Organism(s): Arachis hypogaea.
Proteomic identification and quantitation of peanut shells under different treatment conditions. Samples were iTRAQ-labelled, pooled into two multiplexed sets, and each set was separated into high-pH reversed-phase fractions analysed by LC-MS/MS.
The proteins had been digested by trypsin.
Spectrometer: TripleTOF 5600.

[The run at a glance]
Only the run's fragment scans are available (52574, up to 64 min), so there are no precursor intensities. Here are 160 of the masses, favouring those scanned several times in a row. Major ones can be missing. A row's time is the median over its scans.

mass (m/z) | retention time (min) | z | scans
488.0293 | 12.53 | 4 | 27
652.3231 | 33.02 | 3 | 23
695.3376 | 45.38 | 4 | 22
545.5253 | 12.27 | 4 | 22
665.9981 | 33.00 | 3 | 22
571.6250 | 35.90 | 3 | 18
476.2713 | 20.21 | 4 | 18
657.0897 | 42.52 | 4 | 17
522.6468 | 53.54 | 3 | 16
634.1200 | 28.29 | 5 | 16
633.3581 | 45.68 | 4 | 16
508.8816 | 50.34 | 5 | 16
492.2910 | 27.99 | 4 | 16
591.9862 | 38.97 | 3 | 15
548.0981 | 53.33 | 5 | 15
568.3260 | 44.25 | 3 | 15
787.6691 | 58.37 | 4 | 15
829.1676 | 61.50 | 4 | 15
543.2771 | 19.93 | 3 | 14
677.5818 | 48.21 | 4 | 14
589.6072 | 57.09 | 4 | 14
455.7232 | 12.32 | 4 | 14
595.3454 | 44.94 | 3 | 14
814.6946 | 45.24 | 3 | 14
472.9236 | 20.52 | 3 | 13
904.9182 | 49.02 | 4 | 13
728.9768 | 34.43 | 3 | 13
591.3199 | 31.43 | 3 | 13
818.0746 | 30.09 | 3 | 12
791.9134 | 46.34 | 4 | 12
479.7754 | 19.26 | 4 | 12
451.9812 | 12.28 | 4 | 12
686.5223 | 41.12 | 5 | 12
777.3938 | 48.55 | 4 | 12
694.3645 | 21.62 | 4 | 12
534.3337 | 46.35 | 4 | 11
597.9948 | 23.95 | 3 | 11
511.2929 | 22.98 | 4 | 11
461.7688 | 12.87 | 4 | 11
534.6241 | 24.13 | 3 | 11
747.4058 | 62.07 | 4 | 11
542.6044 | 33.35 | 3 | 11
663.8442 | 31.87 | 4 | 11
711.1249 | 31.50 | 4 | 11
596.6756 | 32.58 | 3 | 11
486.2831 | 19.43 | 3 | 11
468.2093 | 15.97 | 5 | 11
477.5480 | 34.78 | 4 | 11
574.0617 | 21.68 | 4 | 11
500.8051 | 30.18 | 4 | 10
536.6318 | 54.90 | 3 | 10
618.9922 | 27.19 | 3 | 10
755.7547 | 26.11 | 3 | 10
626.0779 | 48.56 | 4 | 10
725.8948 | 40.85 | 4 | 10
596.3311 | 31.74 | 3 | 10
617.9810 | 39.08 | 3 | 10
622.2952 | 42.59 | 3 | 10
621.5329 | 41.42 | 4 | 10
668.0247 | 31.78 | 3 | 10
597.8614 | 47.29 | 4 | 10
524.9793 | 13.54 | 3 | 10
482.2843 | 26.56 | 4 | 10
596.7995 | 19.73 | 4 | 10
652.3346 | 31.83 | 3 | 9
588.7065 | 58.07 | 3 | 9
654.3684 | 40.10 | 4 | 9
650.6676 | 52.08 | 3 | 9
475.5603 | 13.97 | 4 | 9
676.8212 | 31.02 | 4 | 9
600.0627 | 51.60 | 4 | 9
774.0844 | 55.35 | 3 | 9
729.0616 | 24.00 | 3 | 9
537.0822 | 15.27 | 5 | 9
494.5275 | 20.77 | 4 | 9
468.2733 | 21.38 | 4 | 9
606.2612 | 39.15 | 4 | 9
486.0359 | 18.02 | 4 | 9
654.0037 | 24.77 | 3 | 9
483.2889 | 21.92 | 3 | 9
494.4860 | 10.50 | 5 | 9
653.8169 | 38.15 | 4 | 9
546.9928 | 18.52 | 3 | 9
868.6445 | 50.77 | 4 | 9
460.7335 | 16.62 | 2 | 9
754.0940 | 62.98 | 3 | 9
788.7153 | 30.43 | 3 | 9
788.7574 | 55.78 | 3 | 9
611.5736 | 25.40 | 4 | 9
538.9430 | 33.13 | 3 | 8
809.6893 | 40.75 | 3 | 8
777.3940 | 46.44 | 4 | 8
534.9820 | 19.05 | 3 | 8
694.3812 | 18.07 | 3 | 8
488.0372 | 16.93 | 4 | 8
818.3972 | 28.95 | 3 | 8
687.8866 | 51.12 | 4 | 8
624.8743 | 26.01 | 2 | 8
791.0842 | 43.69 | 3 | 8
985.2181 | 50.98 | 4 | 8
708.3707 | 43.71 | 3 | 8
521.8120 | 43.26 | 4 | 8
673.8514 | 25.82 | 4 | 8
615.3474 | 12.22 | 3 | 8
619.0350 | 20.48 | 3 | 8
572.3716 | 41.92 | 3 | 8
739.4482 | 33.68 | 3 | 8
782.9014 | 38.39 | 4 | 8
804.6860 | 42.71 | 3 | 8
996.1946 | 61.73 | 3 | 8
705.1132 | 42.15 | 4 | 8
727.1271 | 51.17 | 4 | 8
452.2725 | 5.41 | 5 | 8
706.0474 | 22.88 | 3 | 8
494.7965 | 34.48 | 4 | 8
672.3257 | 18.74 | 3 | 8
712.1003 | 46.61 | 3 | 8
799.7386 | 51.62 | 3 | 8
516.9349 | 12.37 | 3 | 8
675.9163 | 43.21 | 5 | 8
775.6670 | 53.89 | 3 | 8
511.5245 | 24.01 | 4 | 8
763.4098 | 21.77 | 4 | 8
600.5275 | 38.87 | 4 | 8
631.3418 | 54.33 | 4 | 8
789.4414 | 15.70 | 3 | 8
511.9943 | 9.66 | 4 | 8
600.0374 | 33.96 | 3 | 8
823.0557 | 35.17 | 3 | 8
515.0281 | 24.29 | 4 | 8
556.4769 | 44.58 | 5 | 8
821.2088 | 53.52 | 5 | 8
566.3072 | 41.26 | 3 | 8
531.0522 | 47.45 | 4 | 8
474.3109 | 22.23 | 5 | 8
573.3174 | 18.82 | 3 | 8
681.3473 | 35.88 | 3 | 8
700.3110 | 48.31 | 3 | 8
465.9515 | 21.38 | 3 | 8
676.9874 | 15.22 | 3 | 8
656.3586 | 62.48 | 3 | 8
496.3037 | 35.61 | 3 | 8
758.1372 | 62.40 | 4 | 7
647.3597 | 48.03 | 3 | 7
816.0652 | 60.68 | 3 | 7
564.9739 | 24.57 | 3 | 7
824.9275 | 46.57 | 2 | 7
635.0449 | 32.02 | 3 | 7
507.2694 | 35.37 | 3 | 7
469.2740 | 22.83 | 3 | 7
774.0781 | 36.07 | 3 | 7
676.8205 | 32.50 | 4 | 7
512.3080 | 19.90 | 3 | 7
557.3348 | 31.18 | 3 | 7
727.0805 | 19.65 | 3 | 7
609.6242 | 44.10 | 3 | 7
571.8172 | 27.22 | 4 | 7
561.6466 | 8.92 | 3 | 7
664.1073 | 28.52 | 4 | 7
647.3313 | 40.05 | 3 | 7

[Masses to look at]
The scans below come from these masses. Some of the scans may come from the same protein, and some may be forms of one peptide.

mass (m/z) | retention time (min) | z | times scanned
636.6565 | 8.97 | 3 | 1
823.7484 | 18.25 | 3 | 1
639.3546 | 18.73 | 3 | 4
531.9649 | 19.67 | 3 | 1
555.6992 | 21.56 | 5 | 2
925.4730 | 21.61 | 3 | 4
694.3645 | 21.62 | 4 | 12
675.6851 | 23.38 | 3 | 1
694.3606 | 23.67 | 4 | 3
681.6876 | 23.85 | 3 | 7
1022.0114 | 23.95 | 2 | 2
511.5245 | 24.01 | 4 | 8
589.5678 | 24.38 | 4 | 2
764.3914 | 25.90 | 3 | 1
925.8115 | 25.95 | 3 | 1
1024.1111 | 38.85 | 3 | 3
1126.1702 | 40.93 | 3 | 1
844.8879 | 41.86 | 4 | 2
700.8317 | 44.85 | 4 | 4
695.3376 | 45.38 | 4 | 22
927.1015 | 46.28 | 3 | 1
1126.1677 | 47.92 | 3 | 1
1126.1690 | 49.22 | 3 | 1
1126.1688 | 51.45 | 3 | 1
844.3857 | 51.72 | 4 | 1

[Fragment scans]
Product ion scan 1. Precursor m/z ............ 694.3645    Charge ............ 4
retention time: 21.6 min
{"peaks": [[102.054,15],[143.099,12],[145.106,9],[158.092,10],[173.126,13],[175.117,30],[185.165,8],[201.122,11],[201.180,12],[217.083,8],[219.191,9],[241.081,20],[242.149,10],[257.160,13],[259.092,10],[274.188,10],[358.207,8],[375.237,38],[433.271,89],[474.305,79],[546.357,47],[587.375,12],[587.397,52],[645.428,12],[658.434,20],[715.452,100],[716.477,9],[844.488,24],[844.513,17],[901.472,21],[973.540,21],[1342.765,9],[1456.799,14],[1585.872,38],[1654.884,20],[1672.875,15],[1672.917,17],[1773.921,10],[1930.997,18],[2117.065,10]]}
Plausible peptides:
* [+304.2054]-QIVQNLRGENESEEEGAIVTVR: 99%
Fragment annotation:
158.092,y1-NH3
175.117,y1
217.083,internal ES
241.081,internal EE-H2O
242.149,internal GAI
257.160,y2-NH3
259.092,internal EE
274.188,y2
358.207,y3-NH3
375.237,y3
433.271,b1
474.305,y4
546.357,b2
587.397,y5
645.428,b3
658.434,y6
715.452,y7
844.488,y8
901.472,b13^2+
973.540,y9
1342.765,b9
1456.799,b10
1585.872,b11
1654.884,b12-H2O
1672.875,b12
1930.997,b14
2117.065,b16

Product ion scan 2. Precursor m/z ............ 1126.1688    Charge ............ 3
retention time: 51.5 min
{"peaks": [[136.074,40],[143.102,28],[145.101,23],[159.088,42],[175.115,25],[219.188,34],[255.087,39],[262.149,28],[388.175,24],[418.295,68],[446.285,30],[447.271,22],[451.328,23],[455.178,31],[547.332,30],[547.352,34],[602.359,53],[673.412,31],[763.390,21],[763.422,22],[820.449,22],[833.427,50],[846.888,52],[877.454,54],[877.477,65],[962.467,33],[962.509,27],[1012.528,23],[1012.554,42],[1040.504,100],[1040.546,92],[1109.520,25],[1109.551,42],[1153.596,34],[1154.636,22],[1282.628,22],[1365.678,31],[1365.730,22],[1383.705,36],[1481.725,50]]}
Plausible peptides:
* [+304.2054]-IESEGGYIETWNPN[+0.9840]NQEFEC[+57.0215]AGVALSR isolated at M+1: 25%
* [+304.2054]-IESEGGYIETWN[+0.9840]PN[+0.9840]NQEFEC[+57.0215]AGVALSR: 15%
* [+304.2054]-LESEGGYIETWN[+0.9840]PN[+0.9840]NQEFEC[+57.0215]AGVALSR: 15%
* [+304.2054]-IESEGGYIETWN[+0.9840]PNN[+0.9840]QEFEC[+57.0215]AGVALSR: 15%
Fragment annotation, assuming the first:
136.074,Y immonium
262.149,y2
418.295,b1
547.332,b2
602.359,y6
673.412,y7
763.422,b4
820.449,b5
833.427,y8
846.888,y15^2+
877.454,b6
962.467,y9
1012.528,a7
1040.504,b7
1109.551,y10
1153.596,b8
1282.628,b9
1365.678,b10-H2O
1383.705,b10

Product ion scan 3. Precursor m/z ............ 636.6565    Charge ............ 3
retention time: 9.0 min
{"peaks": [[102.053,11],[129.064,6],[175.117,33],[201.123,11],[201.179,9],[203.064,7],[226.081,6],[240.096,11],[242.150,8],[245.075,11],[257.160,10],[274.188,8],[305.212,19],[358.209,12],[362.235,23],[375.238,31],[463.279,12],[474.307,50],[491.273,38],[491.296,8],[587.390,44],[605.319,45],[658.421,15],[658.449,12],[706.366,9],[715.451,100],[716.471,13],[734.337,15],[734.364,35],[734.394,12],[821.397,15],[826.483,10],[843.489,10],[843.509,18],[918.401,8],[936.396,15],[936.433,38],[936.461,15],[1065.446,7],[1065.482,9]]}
Plausible peptides:
* [+304.2054]-GENESDEQGAIVTVR: 99%
Fragment annotation:
175.117,y1
201.123,internal VT
242.150,internal GAI
245.075,internal DE
257.160,y2-NH3
274.188,y2
305.212,tag ion
358.209,y3-NH3
362.235,b1
375.238,y3
463.279,a2
474.307,y4
491.273,b2
587.390,y5
605.319,b3
658.421,y6
706.366,a4
715.451,y7
734.364,b4
821.397,b5
826.483,y8-NH3
843.509,y8
918.401,b6-H2O
936.433,b6
1065.446,b7

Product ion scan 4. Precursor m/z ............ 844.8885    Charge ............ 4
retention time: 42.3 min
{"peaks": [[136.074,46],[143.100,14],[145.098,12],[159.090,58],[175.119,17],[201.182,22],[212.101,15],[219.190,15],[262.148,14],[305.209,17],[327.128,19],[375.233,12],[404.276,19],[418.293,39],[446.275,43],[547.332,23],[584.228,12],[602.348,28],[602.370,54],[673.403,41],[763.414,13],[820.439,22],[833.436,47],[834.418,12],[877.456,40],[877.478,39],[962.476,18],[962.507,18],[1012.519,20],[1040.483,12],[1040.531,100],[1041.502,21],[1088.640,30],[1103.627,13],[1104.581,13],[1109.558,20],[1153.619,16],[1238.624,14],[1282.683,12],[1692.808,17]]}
Plausible peptides:
* [+304.2054]-IESEGGYIETWN[+0.9840]PNNQEFEC[+57.0215]AGVALSR isolated at M+1: 40%
* [+304.2054]-IESEGGYIETWN[+0.9840]PNN[+0.9840]QEFEC[+57.0215]AGVALSR: 10%
* [+304.2054]-IESEGGYIETWNPNNQ[+0.9840]EFEC[+57.0215]AGVALSR isolated at M+1: 10%
* [+304.2054]-IESEGGYIETWNPN[+0.9840]N[+0.9840]QEFEC[+57.0215]AGVALSR: 10%
Fragment annotation, assuming the first:
136.074,Y immonium
159.090,W immonium
175.119,y1
262.148,y2
375.233,y3
418.293,b1
446.275,y4
547.332,b2
602.370,y6
673.403,y7
763.414,b4
820.439,b5
833.436,y8
877.456,b6
962.476,y9
1040.531,b7
1109.558,y10
1153.619,b8

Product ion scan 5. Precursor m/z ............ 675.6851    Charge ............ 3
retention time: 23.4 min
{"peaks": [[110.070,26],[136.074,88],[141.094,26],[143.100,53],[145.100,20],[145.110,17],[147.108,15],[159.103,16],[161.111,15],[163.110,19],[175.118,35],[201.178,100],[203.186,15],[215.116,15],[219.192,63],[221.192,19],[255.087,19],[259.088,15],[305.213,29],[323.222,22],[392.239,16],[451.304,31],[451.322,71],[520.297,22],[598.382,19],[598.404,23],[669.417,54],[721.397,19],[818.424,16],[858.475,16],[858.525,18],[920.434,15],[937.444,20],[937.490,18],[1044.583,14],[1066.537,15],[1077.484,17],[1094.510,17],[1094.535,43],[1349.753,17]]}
Plausible peptides:
* [+304.2054]-SQSD[-18.0106]NFEYVAFK[+304.2054]: 45%
* [+304.2054]-SQS[-18.0106]DNFEYVAFK[+304.2054]: 30%
* [+304.2054]-SQSDNFE[-18.0106]YVAFK[+304.2054]: 15%
Too few site-determining ions to place the modification firmly.
Fragment annotation, assuming the first:
136.074,Y immonium
305.213,tag ion
392.239,b1
451.322,y1
520.297,b2
598.382,y2
669.417,y3
1077.484,b7-NH3
1094.510,b7

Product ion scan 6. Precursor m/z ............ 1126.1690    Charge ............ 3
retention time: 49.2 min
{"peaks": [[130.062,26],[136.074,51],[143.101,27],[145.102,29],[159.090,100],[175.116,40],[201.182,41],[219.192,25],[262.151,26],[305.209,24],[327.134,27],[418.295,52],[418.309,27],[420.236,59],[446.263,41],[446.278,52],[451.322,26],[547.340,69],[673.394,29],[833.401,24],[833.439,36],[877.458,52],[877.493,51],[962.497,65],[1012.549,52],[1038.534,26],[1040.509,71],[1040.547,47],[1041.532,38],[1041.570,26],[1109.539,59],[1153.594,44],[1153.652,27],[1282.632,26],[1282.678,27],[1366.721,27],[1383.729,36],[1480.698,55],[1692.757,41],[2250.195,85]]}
Plausible peptides:
* [+304.2054]-IESEGGYIETWN[+0.9840]PN[+0.9840]NQEFEC[+57.0215]AGVALSR: 35%
* [+304.2054]-LESEGGYIETWN[+0.9840]PN[+0.9840]NQEFEC[+57.0215]AGVALSR: 35%
* [+304.2054]-IESEGGYIETWNPN[+0.9840]NQEFEC[+57.0215]AGVALSR isolated at M+1: 20%
Fragment annotation, assuming the first:
136.074,Y immonium
159.090,W immonium
175.116,y1
262.151,y2
305.209,tag ion
418.295,b1
446.278,y4
547.340,b2
673.394,y7
833.439,y8
877.458,b6
1040.509,b7
1109.539,y10
1153.594,b8
1282.632,b9
1480.698,y13
1692.757,y15

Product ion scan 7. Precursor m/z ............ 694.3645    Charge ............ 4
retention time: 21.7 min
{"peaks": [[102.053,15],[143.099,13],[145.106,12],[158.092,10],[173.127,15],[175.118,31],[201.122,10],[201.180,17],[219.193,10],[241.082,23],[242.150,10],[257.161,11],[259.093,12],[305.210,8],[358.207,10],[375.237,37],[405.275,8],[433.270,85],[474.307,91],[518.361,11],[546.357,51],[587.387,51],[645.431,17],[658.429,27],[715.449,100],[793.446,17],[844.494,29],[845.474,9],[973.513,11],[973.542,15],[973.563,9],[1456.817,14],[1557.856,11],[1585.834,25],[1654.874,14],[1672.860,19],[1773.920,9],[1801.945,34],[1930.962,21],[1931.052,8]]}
Same precursor as scan 1 and at about the same time. Recurring here: scan 1's y1, y3, y4, y5, y6, y7, y8 and y9.
Plausible peptides:
* [+304.2054]-QIVQNLRGENESEEEGAIVTVR: 99%
Fragment annotation:
158.092,y1-NH3
175.118,y1
241.082,internal EE-H2O
242.150,internal GAI
257.161,y2-NH3
259.093,internal EE
358.207,y3-NH3
375.237,y3
405.275,a1
433.270,b1
474.307,y4
518.361,a2
546.357,b2
587.387,y5
645.431,b3
658.429,y6
715.449,y7
793.446,b11^2+
844.494,y8
973.542,y9
1456.817,b10
1585.834,b11
1654.874,b12-H2O
1672.860,b12
1801.945,b13
1930.962,b14

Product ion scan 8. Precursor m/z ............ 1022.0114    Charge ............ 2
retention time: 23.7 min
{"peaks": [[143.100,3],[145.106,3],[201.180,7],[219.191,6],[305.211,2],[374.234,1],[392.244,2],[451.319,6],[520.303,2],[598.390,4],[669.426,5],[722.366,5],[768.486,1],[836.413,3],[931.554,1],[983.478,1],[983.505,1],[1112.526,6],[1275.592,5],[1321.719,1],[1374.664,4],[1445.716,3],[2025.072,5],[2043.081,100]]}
Plausible peptides:
* [+304.2054]-SQSDNFEYVAFK[+304.2054]: 99%
Fragment annotation:
392.244,b1
451.319,y1
520.303,b2
598.390,y2
669.426,y3
722.366,b4
768.486,y4
836.413,b5
931.554,y5
983.478,b6
1112.526,b7
1275.592,b8
1321.719,y8
1374.664,b9
1445.716,b10
2043.081,precursor

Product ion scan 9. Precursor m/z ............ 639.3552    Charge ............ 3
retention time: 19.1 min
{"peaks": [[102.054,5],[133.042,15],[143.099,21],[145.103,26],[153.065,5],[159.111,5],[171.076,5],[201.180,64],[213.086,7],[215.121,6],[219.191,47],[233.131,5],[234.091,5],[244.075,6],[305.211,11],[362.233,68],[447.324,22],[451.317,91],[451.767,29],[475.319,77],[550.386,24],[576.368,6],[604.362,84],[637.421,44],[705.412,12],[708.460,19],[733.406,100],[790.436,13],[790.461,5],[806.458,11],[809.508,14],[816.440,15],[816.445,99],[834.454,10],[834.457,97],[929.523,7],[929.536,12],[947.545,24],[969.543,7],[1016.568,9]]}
Plausible peptides:
* [+304.2054]-GIEETIC[+57.0215]TASVK[+304.2054]: 99%
Fragment annotation:
102.054,E immonium
133.042,C(cam) immonium
362.233,b1
447.324,a2
451.317,y1
475.319,b2
550.386,y2
576.368,a3
604.362,b3
637.421,y3
705.412,a4
708.460,y4
733.406,b4
806.458,a5
809.508,y5
816.440,b5-H2O
834.454,b5
929.523,b6-H2O
947.545,b6
969.543,y6

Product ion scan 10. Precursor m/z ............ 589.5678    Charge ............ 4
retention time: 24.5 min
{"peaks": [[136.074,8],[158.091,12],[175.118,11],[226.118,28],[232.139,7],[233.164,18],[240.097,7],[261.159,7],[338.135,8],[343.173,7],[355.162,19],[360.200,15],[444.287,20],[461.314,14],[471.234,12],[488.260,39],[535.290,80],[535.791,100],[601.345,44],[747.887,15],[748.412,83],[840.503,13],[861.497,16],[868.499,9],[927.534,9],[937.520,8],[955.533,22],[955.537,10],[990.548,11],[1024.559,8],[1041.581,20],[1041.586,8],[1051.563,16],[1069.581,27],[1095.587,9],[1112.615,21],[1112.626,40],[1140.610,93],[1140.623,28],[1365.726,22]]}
Plausible peptides:
* [+304.2054]-RPFYSNAPQEIFIQQGR: 99%
Fragment annotation:
136.074,Y immonium
158.091,y1-NH3
175.118,y1
226.118,internal PQ
232.139,y2
233.164,internal IF-CO
261.159,internal IF
343.173,y3-NH3
355.162,internal PQE
360.200,y3
461.314,b1
471.234,y4-NH3
488.260,y4
535.290,b6^2+
535.791,b6^2+ isotope
601.345,y5
747.887,b10^2+
748.412,y6
840.503,a4
861.497,y7
868.499,b4
927.534,a5
937.520,b5-H2O
955.533,b5
990.548,y8
1041.581,a6
1051.563,b6-H2O
1069.581,b6
1112.615,a7
1140.610,b7
1365.726,b9

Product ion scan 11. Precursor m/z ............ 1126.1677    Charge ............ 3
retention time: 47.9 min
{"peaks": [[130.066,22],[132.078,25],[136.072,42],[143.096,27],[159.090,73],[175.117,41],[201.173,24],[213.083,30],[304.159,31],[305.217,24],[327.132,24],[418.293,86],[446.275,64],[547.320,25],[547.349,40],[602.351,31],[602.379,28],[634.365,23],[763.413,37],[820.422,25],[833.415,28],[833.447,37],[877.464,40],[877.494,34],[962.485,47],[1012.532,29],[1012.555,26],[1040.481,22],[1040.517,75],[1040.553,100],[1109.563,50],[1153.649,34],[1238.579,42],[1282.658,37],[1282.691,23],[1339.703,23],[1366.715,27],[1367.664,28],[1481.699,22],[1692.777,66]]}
Plausible peptides:
* [+304.2054]-IESEGGYIETWN[+0.9840]PNNQ[+0.9840]EFEC[+57.0215]AGVALSR: 20%
* [+304.2054]-LESEGGYIETWN[+0.9840]PNNQ[+0.9840]EFEC[+57.0215]AGVALSR: 20%
* [+304.2054]-IESEGGYIETWN[+0.9840]PN[+0.9840]NQEFEC[+57.0215]AGVALSR: 20%
* [+304.2054]-IESEGGYIETWN[+0.9840]PNN[+0.9840]QEFEC[+57.0215]AGVALSR: 15%
Fragment annotation, assuming the first:
159.090,W immonium
175.117,y1
327.132,internal N[+0.9840]PN
418.293,b1
446.275,y4
547.349,b2
602.351,y6
634.365,b3
763.413,b4
820.422,b5
833.415,y8
877.464,b6
962.485,y9
1040.517,b7
1109.563,y10
1238.579,y11
1282.658,b9
1692.777,y15

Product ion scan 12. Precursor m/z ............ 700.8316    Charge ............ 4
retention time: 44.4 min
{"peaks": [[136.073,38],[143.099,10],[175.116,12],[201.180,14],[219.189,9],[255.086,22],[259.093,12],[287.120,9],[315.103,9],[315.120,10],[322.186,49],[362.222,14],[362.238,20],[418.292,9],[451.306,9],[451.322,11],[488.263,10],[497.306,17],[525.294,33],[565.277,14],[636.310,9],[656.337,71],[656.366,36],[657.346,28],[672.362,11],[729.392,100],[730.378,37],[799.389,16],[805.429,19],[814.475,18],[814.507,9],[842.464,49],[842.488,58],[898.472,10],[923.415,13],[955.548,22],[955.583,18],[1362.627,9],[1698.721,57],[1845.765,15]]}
Plausible peptides:
* [+304.2054]-GYFGLIFPGC[+57.0215]PSTYEEPAQQGR plus a sodium ion in place of a proton (+21.982 Da), site not determined: 40%
Fragment annotation:
136.073,Y immonium
175.116,y1
362.238,b1
488.263,y4
497.306,a2
525.294,b2
656.337,y6
657.346,y6 isotope
672.362,b3
729.392,b4
814.475,a5
842.464,b5
955.548,b6
1698.721,y15
1845.765,y16

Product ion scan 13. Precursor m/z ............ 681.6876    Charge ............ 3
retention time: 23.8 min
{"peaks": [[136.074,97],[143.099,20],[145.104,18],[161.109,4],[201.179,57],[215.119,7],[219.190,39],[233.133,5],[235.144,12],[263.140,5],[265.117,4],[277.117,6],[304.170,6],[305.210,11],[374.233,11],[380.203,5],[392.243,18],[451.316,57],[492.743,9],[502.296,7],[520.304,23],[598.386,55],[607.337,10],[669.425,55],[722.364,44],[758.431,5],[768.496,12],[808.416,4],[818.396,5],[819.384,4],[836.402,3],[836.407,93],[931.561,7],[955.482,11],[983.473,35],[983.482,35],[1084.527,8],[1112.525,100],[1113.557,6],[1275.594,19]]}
Same neutral mass as scan 8, at another charge and at about the same time. The peaks in common include that scan's b6, b7, b8, y1, y2, y3, y4 and y5.
Plausible peptides:
* [+304.2054]-SQSDNFEYVAFK[+304.2054]: 99%
Fragment annotation:
136.074,Y immonium
235.144,internal YV-CO
263.140,internal YV
277.117,internal FE
392.243,b1
451.316,y1
502.296,b2-H2O
520.304,b2
598.386,y2
607.337,b3
669.425,y3
722.364,b4
768.496,y4
808.416,a5
818.396,b5-H2O
819.384,b5-NH3
836.407,b5
931.561,y5
955.482,a6
983.473,b6
1084.527,a7
1112.525,b7
1275.594,b8

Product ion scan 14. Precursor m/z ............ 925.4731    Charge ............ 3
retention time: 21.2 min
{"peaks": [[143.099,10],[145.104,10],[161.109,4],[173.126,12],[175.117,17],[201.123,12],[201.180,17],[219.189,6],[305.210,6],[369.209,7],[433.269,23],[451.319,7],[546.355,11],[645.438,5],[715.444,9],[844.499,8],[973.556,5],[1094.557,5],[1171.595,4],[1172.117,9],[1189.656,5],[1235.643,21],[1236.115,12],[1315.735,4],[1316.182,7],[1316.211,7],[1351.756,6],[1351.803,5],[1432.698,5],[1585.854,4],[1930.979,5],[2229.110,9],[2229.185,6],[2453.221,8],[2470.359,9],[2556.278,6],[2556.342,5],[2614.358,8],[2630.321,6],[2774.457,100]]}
Same neutral mass as scan 1, in a different charge state and at about the same time. Recurring here: scan 1's b1, b2, b11, b14, y1, y7 and y8.
Plausible peptides:
* [+304.2054]-QIVQNLRGENESEEEGAIVTVR: 90%
Fragment annotation:
175.117,y1
433.269,b1
546.355,b2
715.444,y7
844.499,y8
1094.557,b17^2+
1171.595,y21^2+
1432.698,y13
1585.854,b11
1930.979,b14
2229.110,y20
2774.457,precursor

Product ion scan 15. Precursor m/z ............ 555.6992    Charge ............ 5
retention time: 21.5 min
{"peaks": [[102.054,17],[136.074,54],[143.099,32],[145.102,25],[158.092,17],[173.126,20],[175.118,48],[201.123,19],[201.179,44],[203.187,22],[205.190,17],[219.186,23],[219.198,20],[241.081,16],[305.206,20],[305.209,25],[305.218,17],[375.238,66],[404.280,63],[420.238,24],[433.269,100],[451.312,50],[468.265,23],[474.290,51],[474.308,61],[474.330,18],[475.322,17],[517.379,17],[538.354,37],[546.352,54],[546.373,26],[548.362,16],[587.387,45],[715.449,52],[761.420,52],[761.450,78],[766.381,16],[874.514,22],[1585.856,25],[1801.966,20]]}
Same neutral mass as scan 1, in a different charge state and at about the same time. Shared peaks include scan 1's b1, b2, b11, y1, y3, y4, y5 and y7.
Plausible peptides:
* [+304.2054]-QIVQNLRGENESEEEGAIVTVR: 80%
* [+304.2054]-QIVQNLRGENESEEQGAIVTVR isolated at M+1: 5%
The evidence is split between these peptides.
Fragment annotation, assuming the first:
102.054,E immonium
158.092,y1-NH3
175.118,y1
375.238,y3
433.269,b1
474.308,y4
546.352,b2
587.387,y5
715.449,y7
1585.856,b11
1801.966,b13

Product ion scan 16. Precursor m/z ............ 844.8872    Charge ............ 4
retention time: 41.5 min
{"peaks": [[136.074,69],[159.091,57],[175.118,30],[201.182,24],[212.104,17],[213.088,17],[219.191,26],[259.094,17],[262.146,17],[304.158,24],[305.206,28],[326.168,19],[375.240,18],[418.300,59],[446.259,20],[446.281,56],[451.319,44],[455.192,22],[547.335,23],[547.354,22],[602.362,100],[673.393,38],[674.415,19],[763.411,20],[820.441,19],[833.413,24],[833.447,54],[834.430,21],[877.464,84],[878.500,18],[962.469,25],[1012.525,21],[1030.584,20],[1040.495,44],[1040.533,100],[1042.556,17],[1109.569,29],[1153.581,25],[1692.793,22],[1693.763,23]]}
Plausible peptides:
* [+304.2054]-IESEGGYIETWNPNN[+0.9840]QEFEC[+57.0215]AGVALSR isolated at M+1: 15%
* [+304.2054]-IESEGGYIETWNPN[+0.9840]NQEFEC[+57.0215]AGVALSR isolated at M+1: 15%
* [+304.2054]-IESEGGYIETWNPN[+0.9840]N[+0.9840]QEFEC[+57.0215]AGVALSR: 15%
* [+304.2054]-LESEGGYIETWNPN[+0.9840]N[+0.9840]QEFEC[+57.0215]AGVALSR: 15%
Fragment annotation, assuming the first:
136.074,Y immonium
159.091,W immonium
175.118,y1
212.104,internal NP
375.240,y3
418.300,b1
455.192,internal PNN[+0.9840]Q
547.335,b2
602.362,y6
673.393,y7
763.411,b4
820.441,b5
877.464,b6
962.469,y9
1012.525,a7
1040.533,b7
1153.581,b8
1692.793,y15

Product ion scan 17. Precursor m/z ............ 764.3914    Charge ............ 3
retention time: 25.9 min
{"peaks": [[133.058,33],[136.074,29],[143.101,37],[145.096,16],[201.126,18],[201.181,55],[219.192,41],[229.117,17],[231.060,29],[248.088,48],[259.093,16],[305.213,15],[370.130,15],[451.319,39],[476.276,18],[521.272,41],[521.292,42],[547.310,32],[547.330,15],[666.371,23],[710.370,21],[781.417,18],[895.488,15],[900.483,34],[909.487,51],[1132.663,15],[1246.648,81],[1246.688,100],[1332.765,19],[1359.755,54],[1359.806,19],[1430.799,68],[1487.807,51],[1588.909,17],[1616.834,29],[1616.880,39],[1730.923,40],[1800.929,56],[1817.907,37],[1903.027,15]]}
Plausible peptides:
* [+304.2054]-TDSRPSIANLAGENSIIDN: 99%
Fragment annotation:
201.126,internal SI
229.117,internal ID
231.060,y2-NH3
248.088,y2
305.213,tag ion
521.292,b2
1246.688,b9
1359.755,b10
1430.799,b11
1487.807,b12
1616.834,b13
1730.923,b14
1800.929,b15-NH3
1817.907,b15

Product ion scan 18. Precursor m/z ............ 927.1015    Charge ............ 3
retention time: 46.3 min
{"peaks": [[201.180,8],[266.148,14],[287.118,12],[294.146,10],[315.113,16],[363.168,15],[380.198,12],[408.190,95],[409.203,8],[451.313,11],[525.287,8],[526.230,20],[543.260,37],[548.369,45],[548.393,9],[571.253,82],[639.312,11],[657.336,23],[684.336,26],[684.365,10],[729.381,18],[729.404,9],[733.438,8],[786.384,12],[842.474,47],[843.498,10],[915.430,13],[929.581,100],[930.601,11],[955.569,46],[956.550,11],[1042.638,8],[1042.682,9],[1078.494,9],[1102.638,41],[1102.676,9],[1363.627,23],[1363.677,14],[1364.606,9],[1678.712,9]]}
Plausible peptides:
* [+304.2054]-GYFGLIFPGC[+57.0215]PSTYEEPAQQ[+0.9840]GR: 50%
* [+304.2054]-GYFGLIFPGC[+57.0215]PSTYEEPAQ[+0.9840]QGR: 35%
Too few site-determining ions to place the modification firmly.
Fragment annotation, assuming the first:
315.113,internal PGC[+57.0215]
543.260,y5-NH3
657.336,y6
729.404,b4
786.384,y7
842.474,b5
915.430,y8
955.569,b6
1078.494,y9
1102.638,b7
1363.627,y12

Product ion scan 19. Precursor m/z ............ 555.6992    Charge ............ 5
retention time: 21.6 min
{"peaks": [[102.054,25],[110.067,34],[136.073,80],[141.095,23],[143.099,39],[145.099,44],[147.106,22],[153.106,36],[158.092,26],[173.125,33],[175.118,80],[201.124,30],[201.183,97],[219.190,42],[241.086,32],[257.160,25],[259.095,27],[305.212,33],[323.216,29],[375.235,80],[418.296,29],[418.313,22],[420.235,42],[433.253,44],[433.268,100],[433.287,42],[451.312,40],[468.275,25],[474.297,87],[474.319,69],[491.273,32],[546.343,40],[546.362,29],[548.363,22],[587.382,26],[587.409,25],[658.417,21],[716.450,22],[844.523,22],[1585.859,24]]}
Same neutral mass as scan 1, at another charge and at about the same time. Shared peaks include that scan's b1, b2, b11, y1, y3 and y4.
Plausible peptides:
* [+304.2054]-QIVQNLRGENESEEEGAIVTVR: 75%
* [+304.2054]-QIVQNLRGENESEEQGAIVTVR isolated at M+1: 10%
The evidence is split between these peptides.
Fragment annotation, assuming the first:
102.054,E immonium
158.092,y1-NH3
175.118,y1
257.160,y2-NH3
305.212,tag ion
375.235,y3
433.268,b1
474.297,y4
546.362,b2
587.382,y5
658.417,y6
1585.859,b11

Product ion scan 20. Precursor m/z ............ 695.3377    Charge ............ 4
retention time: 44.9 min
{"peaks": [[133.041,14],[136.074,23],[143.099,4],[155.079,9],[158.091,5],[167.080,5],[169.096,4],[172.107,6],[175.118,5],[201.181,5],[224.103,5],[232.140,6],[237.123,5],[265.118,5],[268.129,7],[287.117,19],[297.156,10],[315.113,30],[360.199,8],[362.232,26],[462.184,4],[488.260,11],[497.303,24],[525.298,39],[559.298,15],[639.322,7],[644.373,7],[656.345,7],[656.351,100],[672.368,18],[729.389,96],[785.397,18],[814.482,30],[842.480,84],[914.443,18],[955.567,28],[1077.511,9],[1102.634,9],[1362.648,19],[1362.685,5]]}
Plausible peptides:
* [+304.2054]-GYFGLIFPGC[+57.0215]PSTYEEPAQQGR: 99%
Fragment annotation:
136.074,Y immonium
158.091,y1-NH3
175.118,y1
232.140,y2
237.123,internal TY-CO
265.118,internal TY
297.156,internal PAQ
315.113,internal PGC[+57.0215]
360.199,y3
362.232,b1
462.184,internal FPGC[+57.0215]
488.260,y4
497.303,a2
525.298,b2
559.298,y5
639.322,y6-NH3
644.373,a3
656.345,y6
672.368,b3
729.389,b4
785.397,y7
814.482,a5
842.480,b5
914.443,y8
955.567,b6
1077.511,y9
1102.634,b7
1362.648,y12

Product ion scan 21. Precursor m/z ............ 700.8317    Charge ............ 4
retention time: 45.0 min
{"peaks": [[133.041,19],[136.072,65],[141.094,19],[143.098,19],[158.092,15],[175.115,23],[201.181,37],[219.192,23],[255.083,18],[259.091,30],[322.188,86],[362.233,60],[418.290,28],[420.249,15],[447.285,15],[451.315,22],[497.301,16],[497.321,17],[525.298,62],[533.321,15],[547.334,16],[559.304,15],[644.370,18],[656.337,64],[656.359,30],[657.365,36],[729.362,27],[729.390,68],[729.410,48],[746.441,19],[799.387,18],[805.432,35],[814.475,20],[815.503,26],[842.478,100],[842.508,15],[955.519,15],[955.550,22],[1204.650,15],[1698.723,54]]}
Plausible peptides:
* [+304.2054]-GYFGLIFPGC[+57.0215]PSTYEEPAQQGR + a sodium ion in place of a proton (+21.982 Da) (site open): 40%
Fragment annotation:
158.092,y1-NH3
175.115,y1
362.233,b1
497.301,a2
525.298,b2
559.304,y5
644.370,a3
656.337,y6
729.390,b4
814.475,a5
842.478,b5
955.550,b6
1698.723,y15

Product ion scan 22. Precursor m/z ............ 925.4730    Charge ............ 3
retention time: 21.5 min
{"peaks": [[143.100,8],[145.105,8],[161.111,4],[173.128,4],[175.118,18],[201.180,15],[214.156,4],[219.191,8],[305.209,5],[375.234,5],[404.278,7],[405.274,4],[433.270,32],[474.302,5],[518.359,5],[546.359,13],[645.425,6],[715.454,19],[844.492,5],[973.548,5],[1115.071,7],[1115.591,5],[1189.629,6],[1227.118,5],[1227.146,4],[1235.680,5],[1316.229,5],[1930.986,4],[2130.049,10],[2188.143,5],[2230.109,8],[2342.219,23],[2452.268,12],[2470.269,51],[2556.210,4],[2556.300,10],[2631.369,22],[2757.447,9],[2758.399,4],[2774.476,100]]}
Same precursor as scan 14 and at about the same time. The peaks in common include that scan's b1, b2, b14, y1, y7 and y8.
Plausible peptides:
* [+304.2054]-QIVQNLRGENESEEEGAIVTVR: 90%
Fragment annotation:
175.118,y1
375.234,y3
405.274,a1
433.270,b1
474.302,y4
518.359,a2
546.359,b2
645.425,b3
715.454,y7
844.492,y8
973.548,y9
1115.071,y20^2+
1189.629,y11
1930.986,b14
2130.049,y19
2342.219,y21
2774.476,precursor

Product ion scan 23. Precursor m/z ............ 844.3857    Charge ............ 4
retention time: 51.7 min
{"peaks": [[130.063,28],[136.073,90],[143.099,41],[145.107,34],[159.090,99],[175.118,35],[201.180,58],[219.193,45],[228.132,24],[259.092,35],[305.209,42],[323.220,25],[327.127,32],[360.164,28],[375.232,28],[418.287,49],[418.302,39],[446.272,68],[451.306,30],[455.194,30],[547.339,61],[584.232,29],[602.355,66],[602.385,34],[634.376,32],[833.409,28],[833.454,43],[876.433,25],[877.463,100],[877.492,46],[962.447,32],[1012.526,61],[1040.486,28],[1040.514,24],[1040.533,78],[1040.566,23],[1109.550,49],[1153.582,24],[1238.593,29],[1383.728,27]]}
Plausible peptides:
* [+304.2054]-IESEGGYIETWNPNNQEFEC[+57.0215]AGVALSR: 45%
* [+304.2054]-LESEGGYIETWNPNNQEFEC[+57.0215]AGVALSR: 45%
I/L variants: identical fragment masses.
Fragment annotation, assuming the first:
136.073,Y immonium
159.090,W immonium
175.118,y1
228.132,internal AGV
375.232,y3
418.302,b1
446.272,y4
547.339,b2
602.355,y6
634.376,b3
877.463,b6
1012.526,a7
1040.514,b7
1109.550,y10
1153.582,b8
1238.593,y11

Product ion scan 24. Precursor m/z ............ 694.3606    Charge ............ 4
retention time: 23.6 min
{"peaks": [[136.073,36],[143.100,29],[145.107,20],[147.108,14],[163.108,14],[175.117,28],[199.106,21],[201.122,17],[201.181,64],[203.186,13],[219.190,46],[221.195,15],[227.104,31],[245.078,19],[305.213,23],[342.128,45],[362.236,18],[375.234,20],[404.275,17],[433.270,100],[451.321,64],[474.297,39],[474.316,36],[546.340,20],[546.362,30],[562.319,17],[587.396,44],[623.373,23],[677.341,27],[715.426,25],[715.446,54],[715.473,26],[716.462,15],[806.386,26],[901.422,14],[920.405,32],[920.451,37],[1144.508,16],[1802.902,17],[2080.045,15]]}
Plausible peptides:
* [+304.2054]-QILQNLRGEN[+0.9840]ESDEQGAIVTVR: 25%
* [+304.2054]-QILQNLRGENESDEQGAIVTVR isolated at M+1: 20%
* [+304.2054]-QILQN[+0.9840]LRGENESDEQGAIVTVR: 20%
* [+304.2054]-QILQ[+0.9840]NLRGENESDEQGAIVTVR: 10%
Fragment annotation, assuming the first:
175.117,y1
305.213,tag ion
375.234,y3
433.270,b1
474.297,y4
546.362,b2
587.396,y5
715.446,y7
1802.902,b13

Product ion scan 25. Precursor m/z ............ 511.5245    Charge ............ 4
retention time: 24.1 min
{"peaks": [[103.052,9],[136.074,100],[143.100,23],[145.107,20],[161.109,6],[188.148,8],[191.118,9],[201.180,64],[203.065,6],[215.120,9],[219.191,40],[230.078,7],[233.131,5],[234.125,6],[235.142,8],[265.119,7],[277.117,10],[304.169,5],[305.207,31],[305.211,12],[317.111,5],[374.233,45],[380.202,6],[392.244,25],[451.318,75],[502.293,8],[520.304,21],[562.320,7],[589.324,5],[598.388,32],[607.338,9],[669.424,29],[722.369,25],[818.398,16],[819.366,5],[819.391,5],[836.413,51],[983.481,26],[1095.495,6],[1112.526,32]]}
The same neutral mass as scan 13, at another charge and at about the same time. Shared peaks include scan 13's b3, b4, b5, b6, b7, y1, y2 and y3.
Plausible peptides:
* [+304.2054]-SQSDNFEYVAFK[+304.2054]: 99%
Fragment annotation:
136.074,Y immonium
203.065,internal SD
230.078,internal DN
277.117,internal FE
305.211,tag ion
317.111,internal SDN
392.244,b1
451.318,y1
502.293,b2-H2O
520.304,b2
589.324,b3-H2O
598.388,y2
607.338,b3
669.424,y3
722.369,b4
818.398,b5-H2O
819.391,b5-NH3
836.413,b5
983.481,b6
1095.495,b7-NH3
1112.526,b7

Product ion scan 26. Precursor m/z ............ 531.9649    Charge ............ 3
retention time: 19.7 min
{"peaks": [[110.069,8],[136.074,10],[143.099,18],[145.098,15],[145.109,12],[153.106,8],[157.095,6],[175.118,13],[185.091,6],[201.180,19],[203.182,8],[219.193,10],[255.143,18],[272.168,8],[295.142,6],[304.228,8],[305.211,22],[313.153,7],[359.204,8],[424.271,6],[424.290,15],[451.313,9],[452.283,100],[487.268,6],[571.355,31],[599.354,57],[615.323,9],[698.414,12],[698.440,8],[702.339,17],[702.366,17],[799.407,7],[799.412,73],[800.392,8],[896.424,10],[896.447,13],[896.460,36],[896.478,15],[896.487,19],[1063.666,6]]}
Plausible peptides:
* [+304.2054]-FFVPPSQQSPR: 99%
Fragment annotation:
175.118,y1
185.091,internal PS
255.143,y2-NH3
272.168,y2
295.142,internal PSQ-H2O
305.211,tag ion
313.153,internal PSQ
359.204,y3
424.290,a1
452.283,b1
487.268,y4
571.355,a2
599.354,b2
615.323,y5
698.414,b3
702.366,y6
799.407,y7
896.460,y8

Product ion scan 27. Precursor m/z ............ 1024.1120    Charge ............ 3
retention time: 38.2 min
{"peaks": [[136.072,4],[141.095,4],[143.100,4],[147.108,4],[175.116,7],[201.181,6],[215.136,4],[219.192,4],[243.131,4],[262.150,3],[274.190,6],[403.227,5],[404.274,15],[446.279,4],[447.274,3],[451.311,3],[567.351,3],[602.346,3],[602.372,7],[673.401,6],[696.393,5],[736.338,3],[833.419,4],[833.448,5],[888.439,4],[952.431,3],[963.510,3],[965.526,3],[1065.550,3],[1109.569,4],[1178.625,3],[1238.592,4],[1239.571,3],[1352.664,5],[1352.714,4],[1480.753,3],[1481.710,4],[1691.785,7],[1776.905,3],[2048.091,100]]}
Plausible peptides:
* IESEGGYIETWNPNNQEFEC[+57.0215]AGVALSR: 45%
* LESEGGYIETWNPNNQEFEC[+57.0215]AGVALSR: 45%
I/L variants: identical fragment masses.
Fragment annotation, assuming the first:
175.116,y1
215.136,a2
243.131,b2
262.150,y2
446.279,y4
602.372,y6
673.401,y7
833.419,y8
1238.592,y11
1691.785,y15

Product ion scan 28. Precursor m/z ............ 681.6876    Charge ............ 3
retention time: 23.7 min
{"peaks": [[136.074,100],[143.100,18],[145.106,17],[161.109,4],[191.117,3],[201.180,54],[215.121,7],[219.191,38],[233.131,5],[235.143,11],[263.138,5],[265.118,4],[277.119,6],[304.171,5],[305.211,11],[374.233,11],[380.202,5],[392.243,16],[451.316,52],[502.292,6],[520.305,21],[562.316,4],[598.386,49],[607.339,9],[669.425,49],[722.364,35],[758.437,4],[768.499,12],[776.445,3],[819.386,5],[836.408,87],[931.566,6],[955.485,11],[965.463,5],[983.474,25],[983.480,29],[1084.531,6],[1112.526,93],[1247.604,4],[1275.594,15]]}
Same precursor as scan 13 and at about the same time. Recurring here: that scan's b6, b7, b8, y1, y2, y3, y4 and y5.
Plausible peptides:
* [+304.2054]-SQSDNFEYVAFK[+304.2054]: 99%
Fragment annotation:
136.074,Y immonium
235.143,internal YV-CO
263.138,internal YV
277.119,internal FE
392.243,b1
451.316,y1
502.292,b2-H2O
520.305,b2
598.386,y2
607.339,b3
669.425,y3
722.364,b4
768.499,y4
819.386,b5-NH3
836.408,b5
931.566,y5
955.485,a6
965.463,b6-H2O
983.474,b6
1084.531,a7
1112.526,b7
1275.594,b8

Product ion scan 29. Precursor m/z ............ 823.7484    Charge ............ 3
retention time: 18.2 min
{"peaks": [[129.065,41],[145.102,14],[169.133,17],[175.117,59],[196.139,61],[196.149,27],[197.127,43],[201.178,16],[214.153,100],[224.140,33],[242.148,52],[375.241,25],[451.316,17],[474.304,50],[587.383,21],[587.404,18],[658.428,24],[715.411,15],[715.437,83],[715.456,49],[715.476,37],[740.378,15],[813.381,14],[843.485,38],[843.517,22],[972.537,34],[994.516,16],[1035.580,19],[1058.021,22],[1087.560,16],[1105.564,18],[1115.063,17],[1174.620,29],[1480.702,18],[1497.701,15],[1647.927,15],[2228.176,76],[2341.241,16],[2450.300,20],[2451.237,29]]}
Compared with scan 3, the neutral mass is about 561.28 Da heavier. Recurring here: that scan's y1, y3, y4, y5, y6, y7 and y8. Moved by the same mass: scan 3's b6 to 1497.701 (b13 here).
Plausible peptides:
* QILQNLRGENESDEQGAIVTVR: 99%
Fragment annotation:
129.065,internal GA
175.117,y1
214.153,a2
224.140,b2-H2O
242.148,b2
375.241,y3
474.304,y4
587.383,y5
658.428,y6
715.437,y7
843.517,y8
972.537,y9
1058.021,y19^2+
1087.560,y10
1105.564,y20-H2O^2+
1174.620,y11
1480.702,b13-NH3
1497.701,b13
2341.241,y21

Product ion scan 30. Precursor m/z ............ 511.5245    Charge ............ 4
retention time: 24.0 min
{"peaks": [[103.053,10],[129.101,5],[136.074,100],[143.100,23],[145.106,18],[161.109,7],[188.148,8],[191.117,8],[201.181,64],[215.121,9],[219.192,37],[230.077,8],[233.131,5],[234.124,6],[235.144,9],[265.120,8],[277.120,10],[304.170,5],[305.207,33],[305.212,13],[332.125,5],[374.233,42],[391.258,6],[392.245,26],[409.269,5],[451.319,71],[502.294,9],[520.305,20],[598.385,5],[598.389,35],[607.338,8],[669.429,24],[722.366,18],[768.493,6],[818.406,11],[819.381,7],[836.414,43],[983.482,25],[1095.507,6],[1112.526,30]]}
Same precursor as scan 25 and at about the same time. The peaks in common include scan 25's b3, b4, b5, b6, b7, y1, y2 and y3.
Plausible peptides:
* [+304.2054]-SQSDNFEYVAFK[+304.2054]: 99%
Fragment annotation:
136.074,Y immonium
230.077,internal DN
277.120,internal FE
305.212,tag ion
392.245,b1
451.319,y1
502.294,b2-H2O
520.305,b2
598.385,y2
607.338,b3
669.429,y3
722.366,b4
768.493,y4
818.406,b5-H2O
819.381,b5-NH3
836.414,b5
983.482,b6
1095.507,b7-NH3
1112.526,b7

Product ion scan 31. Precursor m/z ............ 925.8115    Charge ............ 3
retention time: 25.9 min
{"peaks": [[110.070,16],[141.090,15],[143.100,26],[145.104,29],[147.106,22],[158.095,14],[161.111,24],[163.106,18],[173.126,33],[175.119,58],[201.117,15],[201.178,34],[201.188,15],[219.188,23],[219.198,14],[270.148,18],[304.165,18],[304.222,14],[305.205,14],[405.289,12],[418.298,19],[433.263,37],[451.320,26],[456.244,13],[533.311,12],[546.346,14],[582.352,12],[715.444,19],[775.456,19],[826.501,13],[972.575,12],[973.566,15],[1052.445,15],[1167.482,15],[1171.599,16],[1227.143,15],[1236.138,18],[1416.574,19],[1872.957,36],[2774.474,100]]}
Plausible peptides:
* [+304.2054]-QILQN[+0.9840]LRGENESDEQGAIVTVR isolated at M+1: 15%
* [+304.2054]-QILQ[+0.9840]NLRGENESDEQGAIVTVR isolated at M+1: 10%
* [+304.2054]-QIVQNLRGENESEEEGAIVTVR isolated at M+1: 10%
Fragment annotation, assuming the first:
158.095,y1-NH3
175.119,y1
433.263,b1
546.346,b2
715.444,y7
1171.599,y21^2+
1872.957,y17

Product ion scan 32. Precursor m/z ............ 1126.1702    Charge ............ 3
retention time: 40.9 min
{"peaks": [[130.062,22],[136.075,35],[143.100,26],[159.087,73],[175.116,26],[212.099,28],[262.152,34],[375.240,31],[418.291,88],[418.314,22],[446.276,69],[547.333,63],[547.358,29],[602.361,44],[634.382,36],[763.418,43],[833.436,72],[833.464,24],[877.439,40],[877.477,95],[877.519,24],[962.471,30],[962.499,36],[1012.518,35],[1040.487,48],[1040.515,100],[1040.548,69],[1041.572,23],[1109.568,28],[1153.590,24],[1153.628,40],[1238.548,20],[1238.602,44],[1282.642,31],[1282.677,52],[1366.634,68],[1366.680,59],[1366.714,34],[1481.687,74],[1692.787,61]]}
Plausible peptides:
* [+304.2054]-IESEGGYIETWN[+0.9840]PNN[+0.9840]QEFEC[+57.0215]AGVALSR: 25%
* [+304.2054]-LESEGGYIETWN[+0.9840]PNN[+0.9840]QEFEC[+57.0215]AGVALSR: 25%
* [+304.2054]-IESEGGYIETWNPNN[+0.9840]QEFEC[+57.0215]AGVALSR isolated at M+1: 20%
* [+304.2054]-IESEGGYIETWNPN[+0.9840]N[+0.9840]QEFEC[+57.0215]AGVALSR: 15%
Fragment annotation, assuming the first:
136.075,Y immonium
175.116,y1
262.152,y2
375.240,y3
418.291,b1
446.276,y4
547.333,b2
602.361,y6
634.382,b3
763.418,b4
833.436,y8
962.471,y9
1040.515,b7
1153.590,b8
1238.602,y11
1282.642,b9
1366.634,y12
1481.687,y13
1692.787,y15

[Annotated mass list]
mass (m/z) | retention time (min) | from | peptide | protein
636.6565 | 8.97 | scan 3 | [+304.2054]-GENESDEQGAIVTVR | a variant or close relative of Arachin 6 (A1DZF0)
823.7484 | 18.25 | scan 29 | QILQNLRGENESDEQGAIVTVR | a variant or close relative of Arachin 6 (A1DZF0)
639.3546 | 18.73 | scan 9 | [+304.2054]-GIEETIC[+57.0215]TASVK[+304.2054] | a variant or close relative of Arachin 6 (A1DZF0)
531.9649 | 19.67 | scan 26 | [+304.2054]-FFVPPSQQSPR | a variant or close relative of Arachin 6 (A1DZF0)
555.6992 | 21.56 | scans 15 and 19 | [+304.2054]-QIVQNLRGENESEEEGAIVTVR (uncertain) | a variant or close relative of Arachin 6 (A1DZF0), if the peptide is right
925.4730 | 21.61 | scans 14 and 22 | [+304.2054]-QIVQNLRGENESEEEGAIVTVR | a variant or close relative of Arachin 6 (A1DZF0)
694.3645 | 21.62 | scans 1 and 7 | [+304.2054]-QIVQNLRGENESEEEGAIVTVR | a variant or close relative of Arachin 6 (A1DZF0)
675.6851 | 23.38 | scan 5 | [+304.2054]-SQSD[-18.0106]NFEYVAFK[+304.2054] (site uncertain) | a variant or close relative of Arachin 6 (A1DZF0)
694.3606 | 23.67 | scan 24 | [+304.2054]-QILQNLRGEN[+0.9840]ESDEQGAIVTVR (only a guess) | a variant or close relative of Arachin 6 (A1DZF0), if the peptide is right
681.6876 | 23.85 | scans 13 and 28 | [+304.2054]-SQSDNFEYVAFK[+304.2054] | a variant or close relative of Arachin 6 (A1DZF0)
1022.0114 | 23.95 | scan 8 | [+304.2054]-SQSDNFEYVAFK[+304.2054] | a variant or close relative of Arachin 6 (A1DZF0)
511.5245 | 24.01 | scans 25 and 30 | [+304.2054]-SQSDNFEYVAFK[+304.2054] | a variant or close relative of Arachin 6 (A1DZF0)
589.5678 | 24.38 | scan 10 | [+304.2054]-RPFYSNAPQEIFIQQGR | Arachin 6 (A1DZF0)
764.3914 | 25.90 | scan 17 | [+304.2054]-TDSRPSIANLAGENSIIDN | a variant or close relative of Arachin 6 (A1DZF0)
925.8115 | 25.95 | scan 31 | [+304.2054]-QILQN[+0.9840]LRGENESDEQGAIVTVR isolated at M+1 (only a guess) | a variant or close relative of Arachin 6 (A1DZF0), if the peptide is right
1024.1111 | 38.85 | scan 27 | IESEGGYIETWNPNNQEFEC[+57.0215]AGVALSR (I or L uncertain) | Arachin 6 (A1DZF0)
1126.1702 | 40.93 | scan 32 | [+304.2054]-IESEGGYIETWN[+0.9840]PNN[+0.9840]QEFEC[+57.0215]AGVALSR (modification uncertain) | Arachin 6 (A1DZF0)
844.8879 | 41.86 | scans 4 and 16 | [+304.2054]-IESEGGYIETWN[+0.9840]PNNQEFEC[+57.0215]AGVALSR isolated at M+1 (only a guess) | Arachin 6 (A1DZF0), if the peptide is right
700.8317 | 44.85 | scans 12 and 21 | [+304.2054]-GYFGLIFPGC[+57.0215]PSTYEEPAQQGR with a sodium ion in place of a proton (+21.982 Da); the site is not settled (only a guess) | Arachin 6 (A1DZF0), if the peptide is right
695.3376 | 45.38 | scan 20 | [+304.2054]-GYFGLIFPGC[+57.0215]PSTYEEPAQQGR | Arachin 6 (A1DZF0)
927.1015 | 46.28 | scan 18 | [+304.2054]-GYFGLIFPGC[+57.0215]PSTYEEPAQQ[+0.9840]GR (site uncertain) | Arachin 6 (A1DZF0)
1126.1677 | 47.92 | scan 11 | [+304.2054]-IESEGGYIETWN[+0.9840]PNNQ[+0.9840]EFEC[+57.0215]AGVALSR (only a guess) | Arachin 6 (A1DZF0), if the peptide is right
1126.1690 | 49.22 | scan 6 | [+304.2054]-IESEGGYIETWN[+0.9840]PN[+0.9840]NQEFEC[+57.0215]AGVALSR (I or L uncertain) | Arachin 6 (A1DZF0)
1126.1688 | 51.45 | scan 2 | [+304.2054]-IESEGGYIETWNPN[+0.9840]NQEFEC[+57.0215]AGVALSR isolated at M+1 (only a guess) | Arachin 6 (A1DZF0), if the peptide is right
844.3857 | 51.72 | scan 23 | [+304.2054]-IESEGGYIETWNPNNQEFEC[+57.0215]AGVALSR (I or L uncertain) | Arachin 6 (A1DZF0)

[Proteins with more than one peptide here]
- Scans 1, 3, 5, 6, 7, 8, 9, 10, 13, 14, 17, 18, 20, 22, 23, 25, 26, 27, 28, 29, 30 and 32: 10 peptides of Arachin 6 (A1DZF0) or of its close relatives. Scans 2, 4, 11, 12, 15, 16, 19, 21, 24 and 31 may belong here too.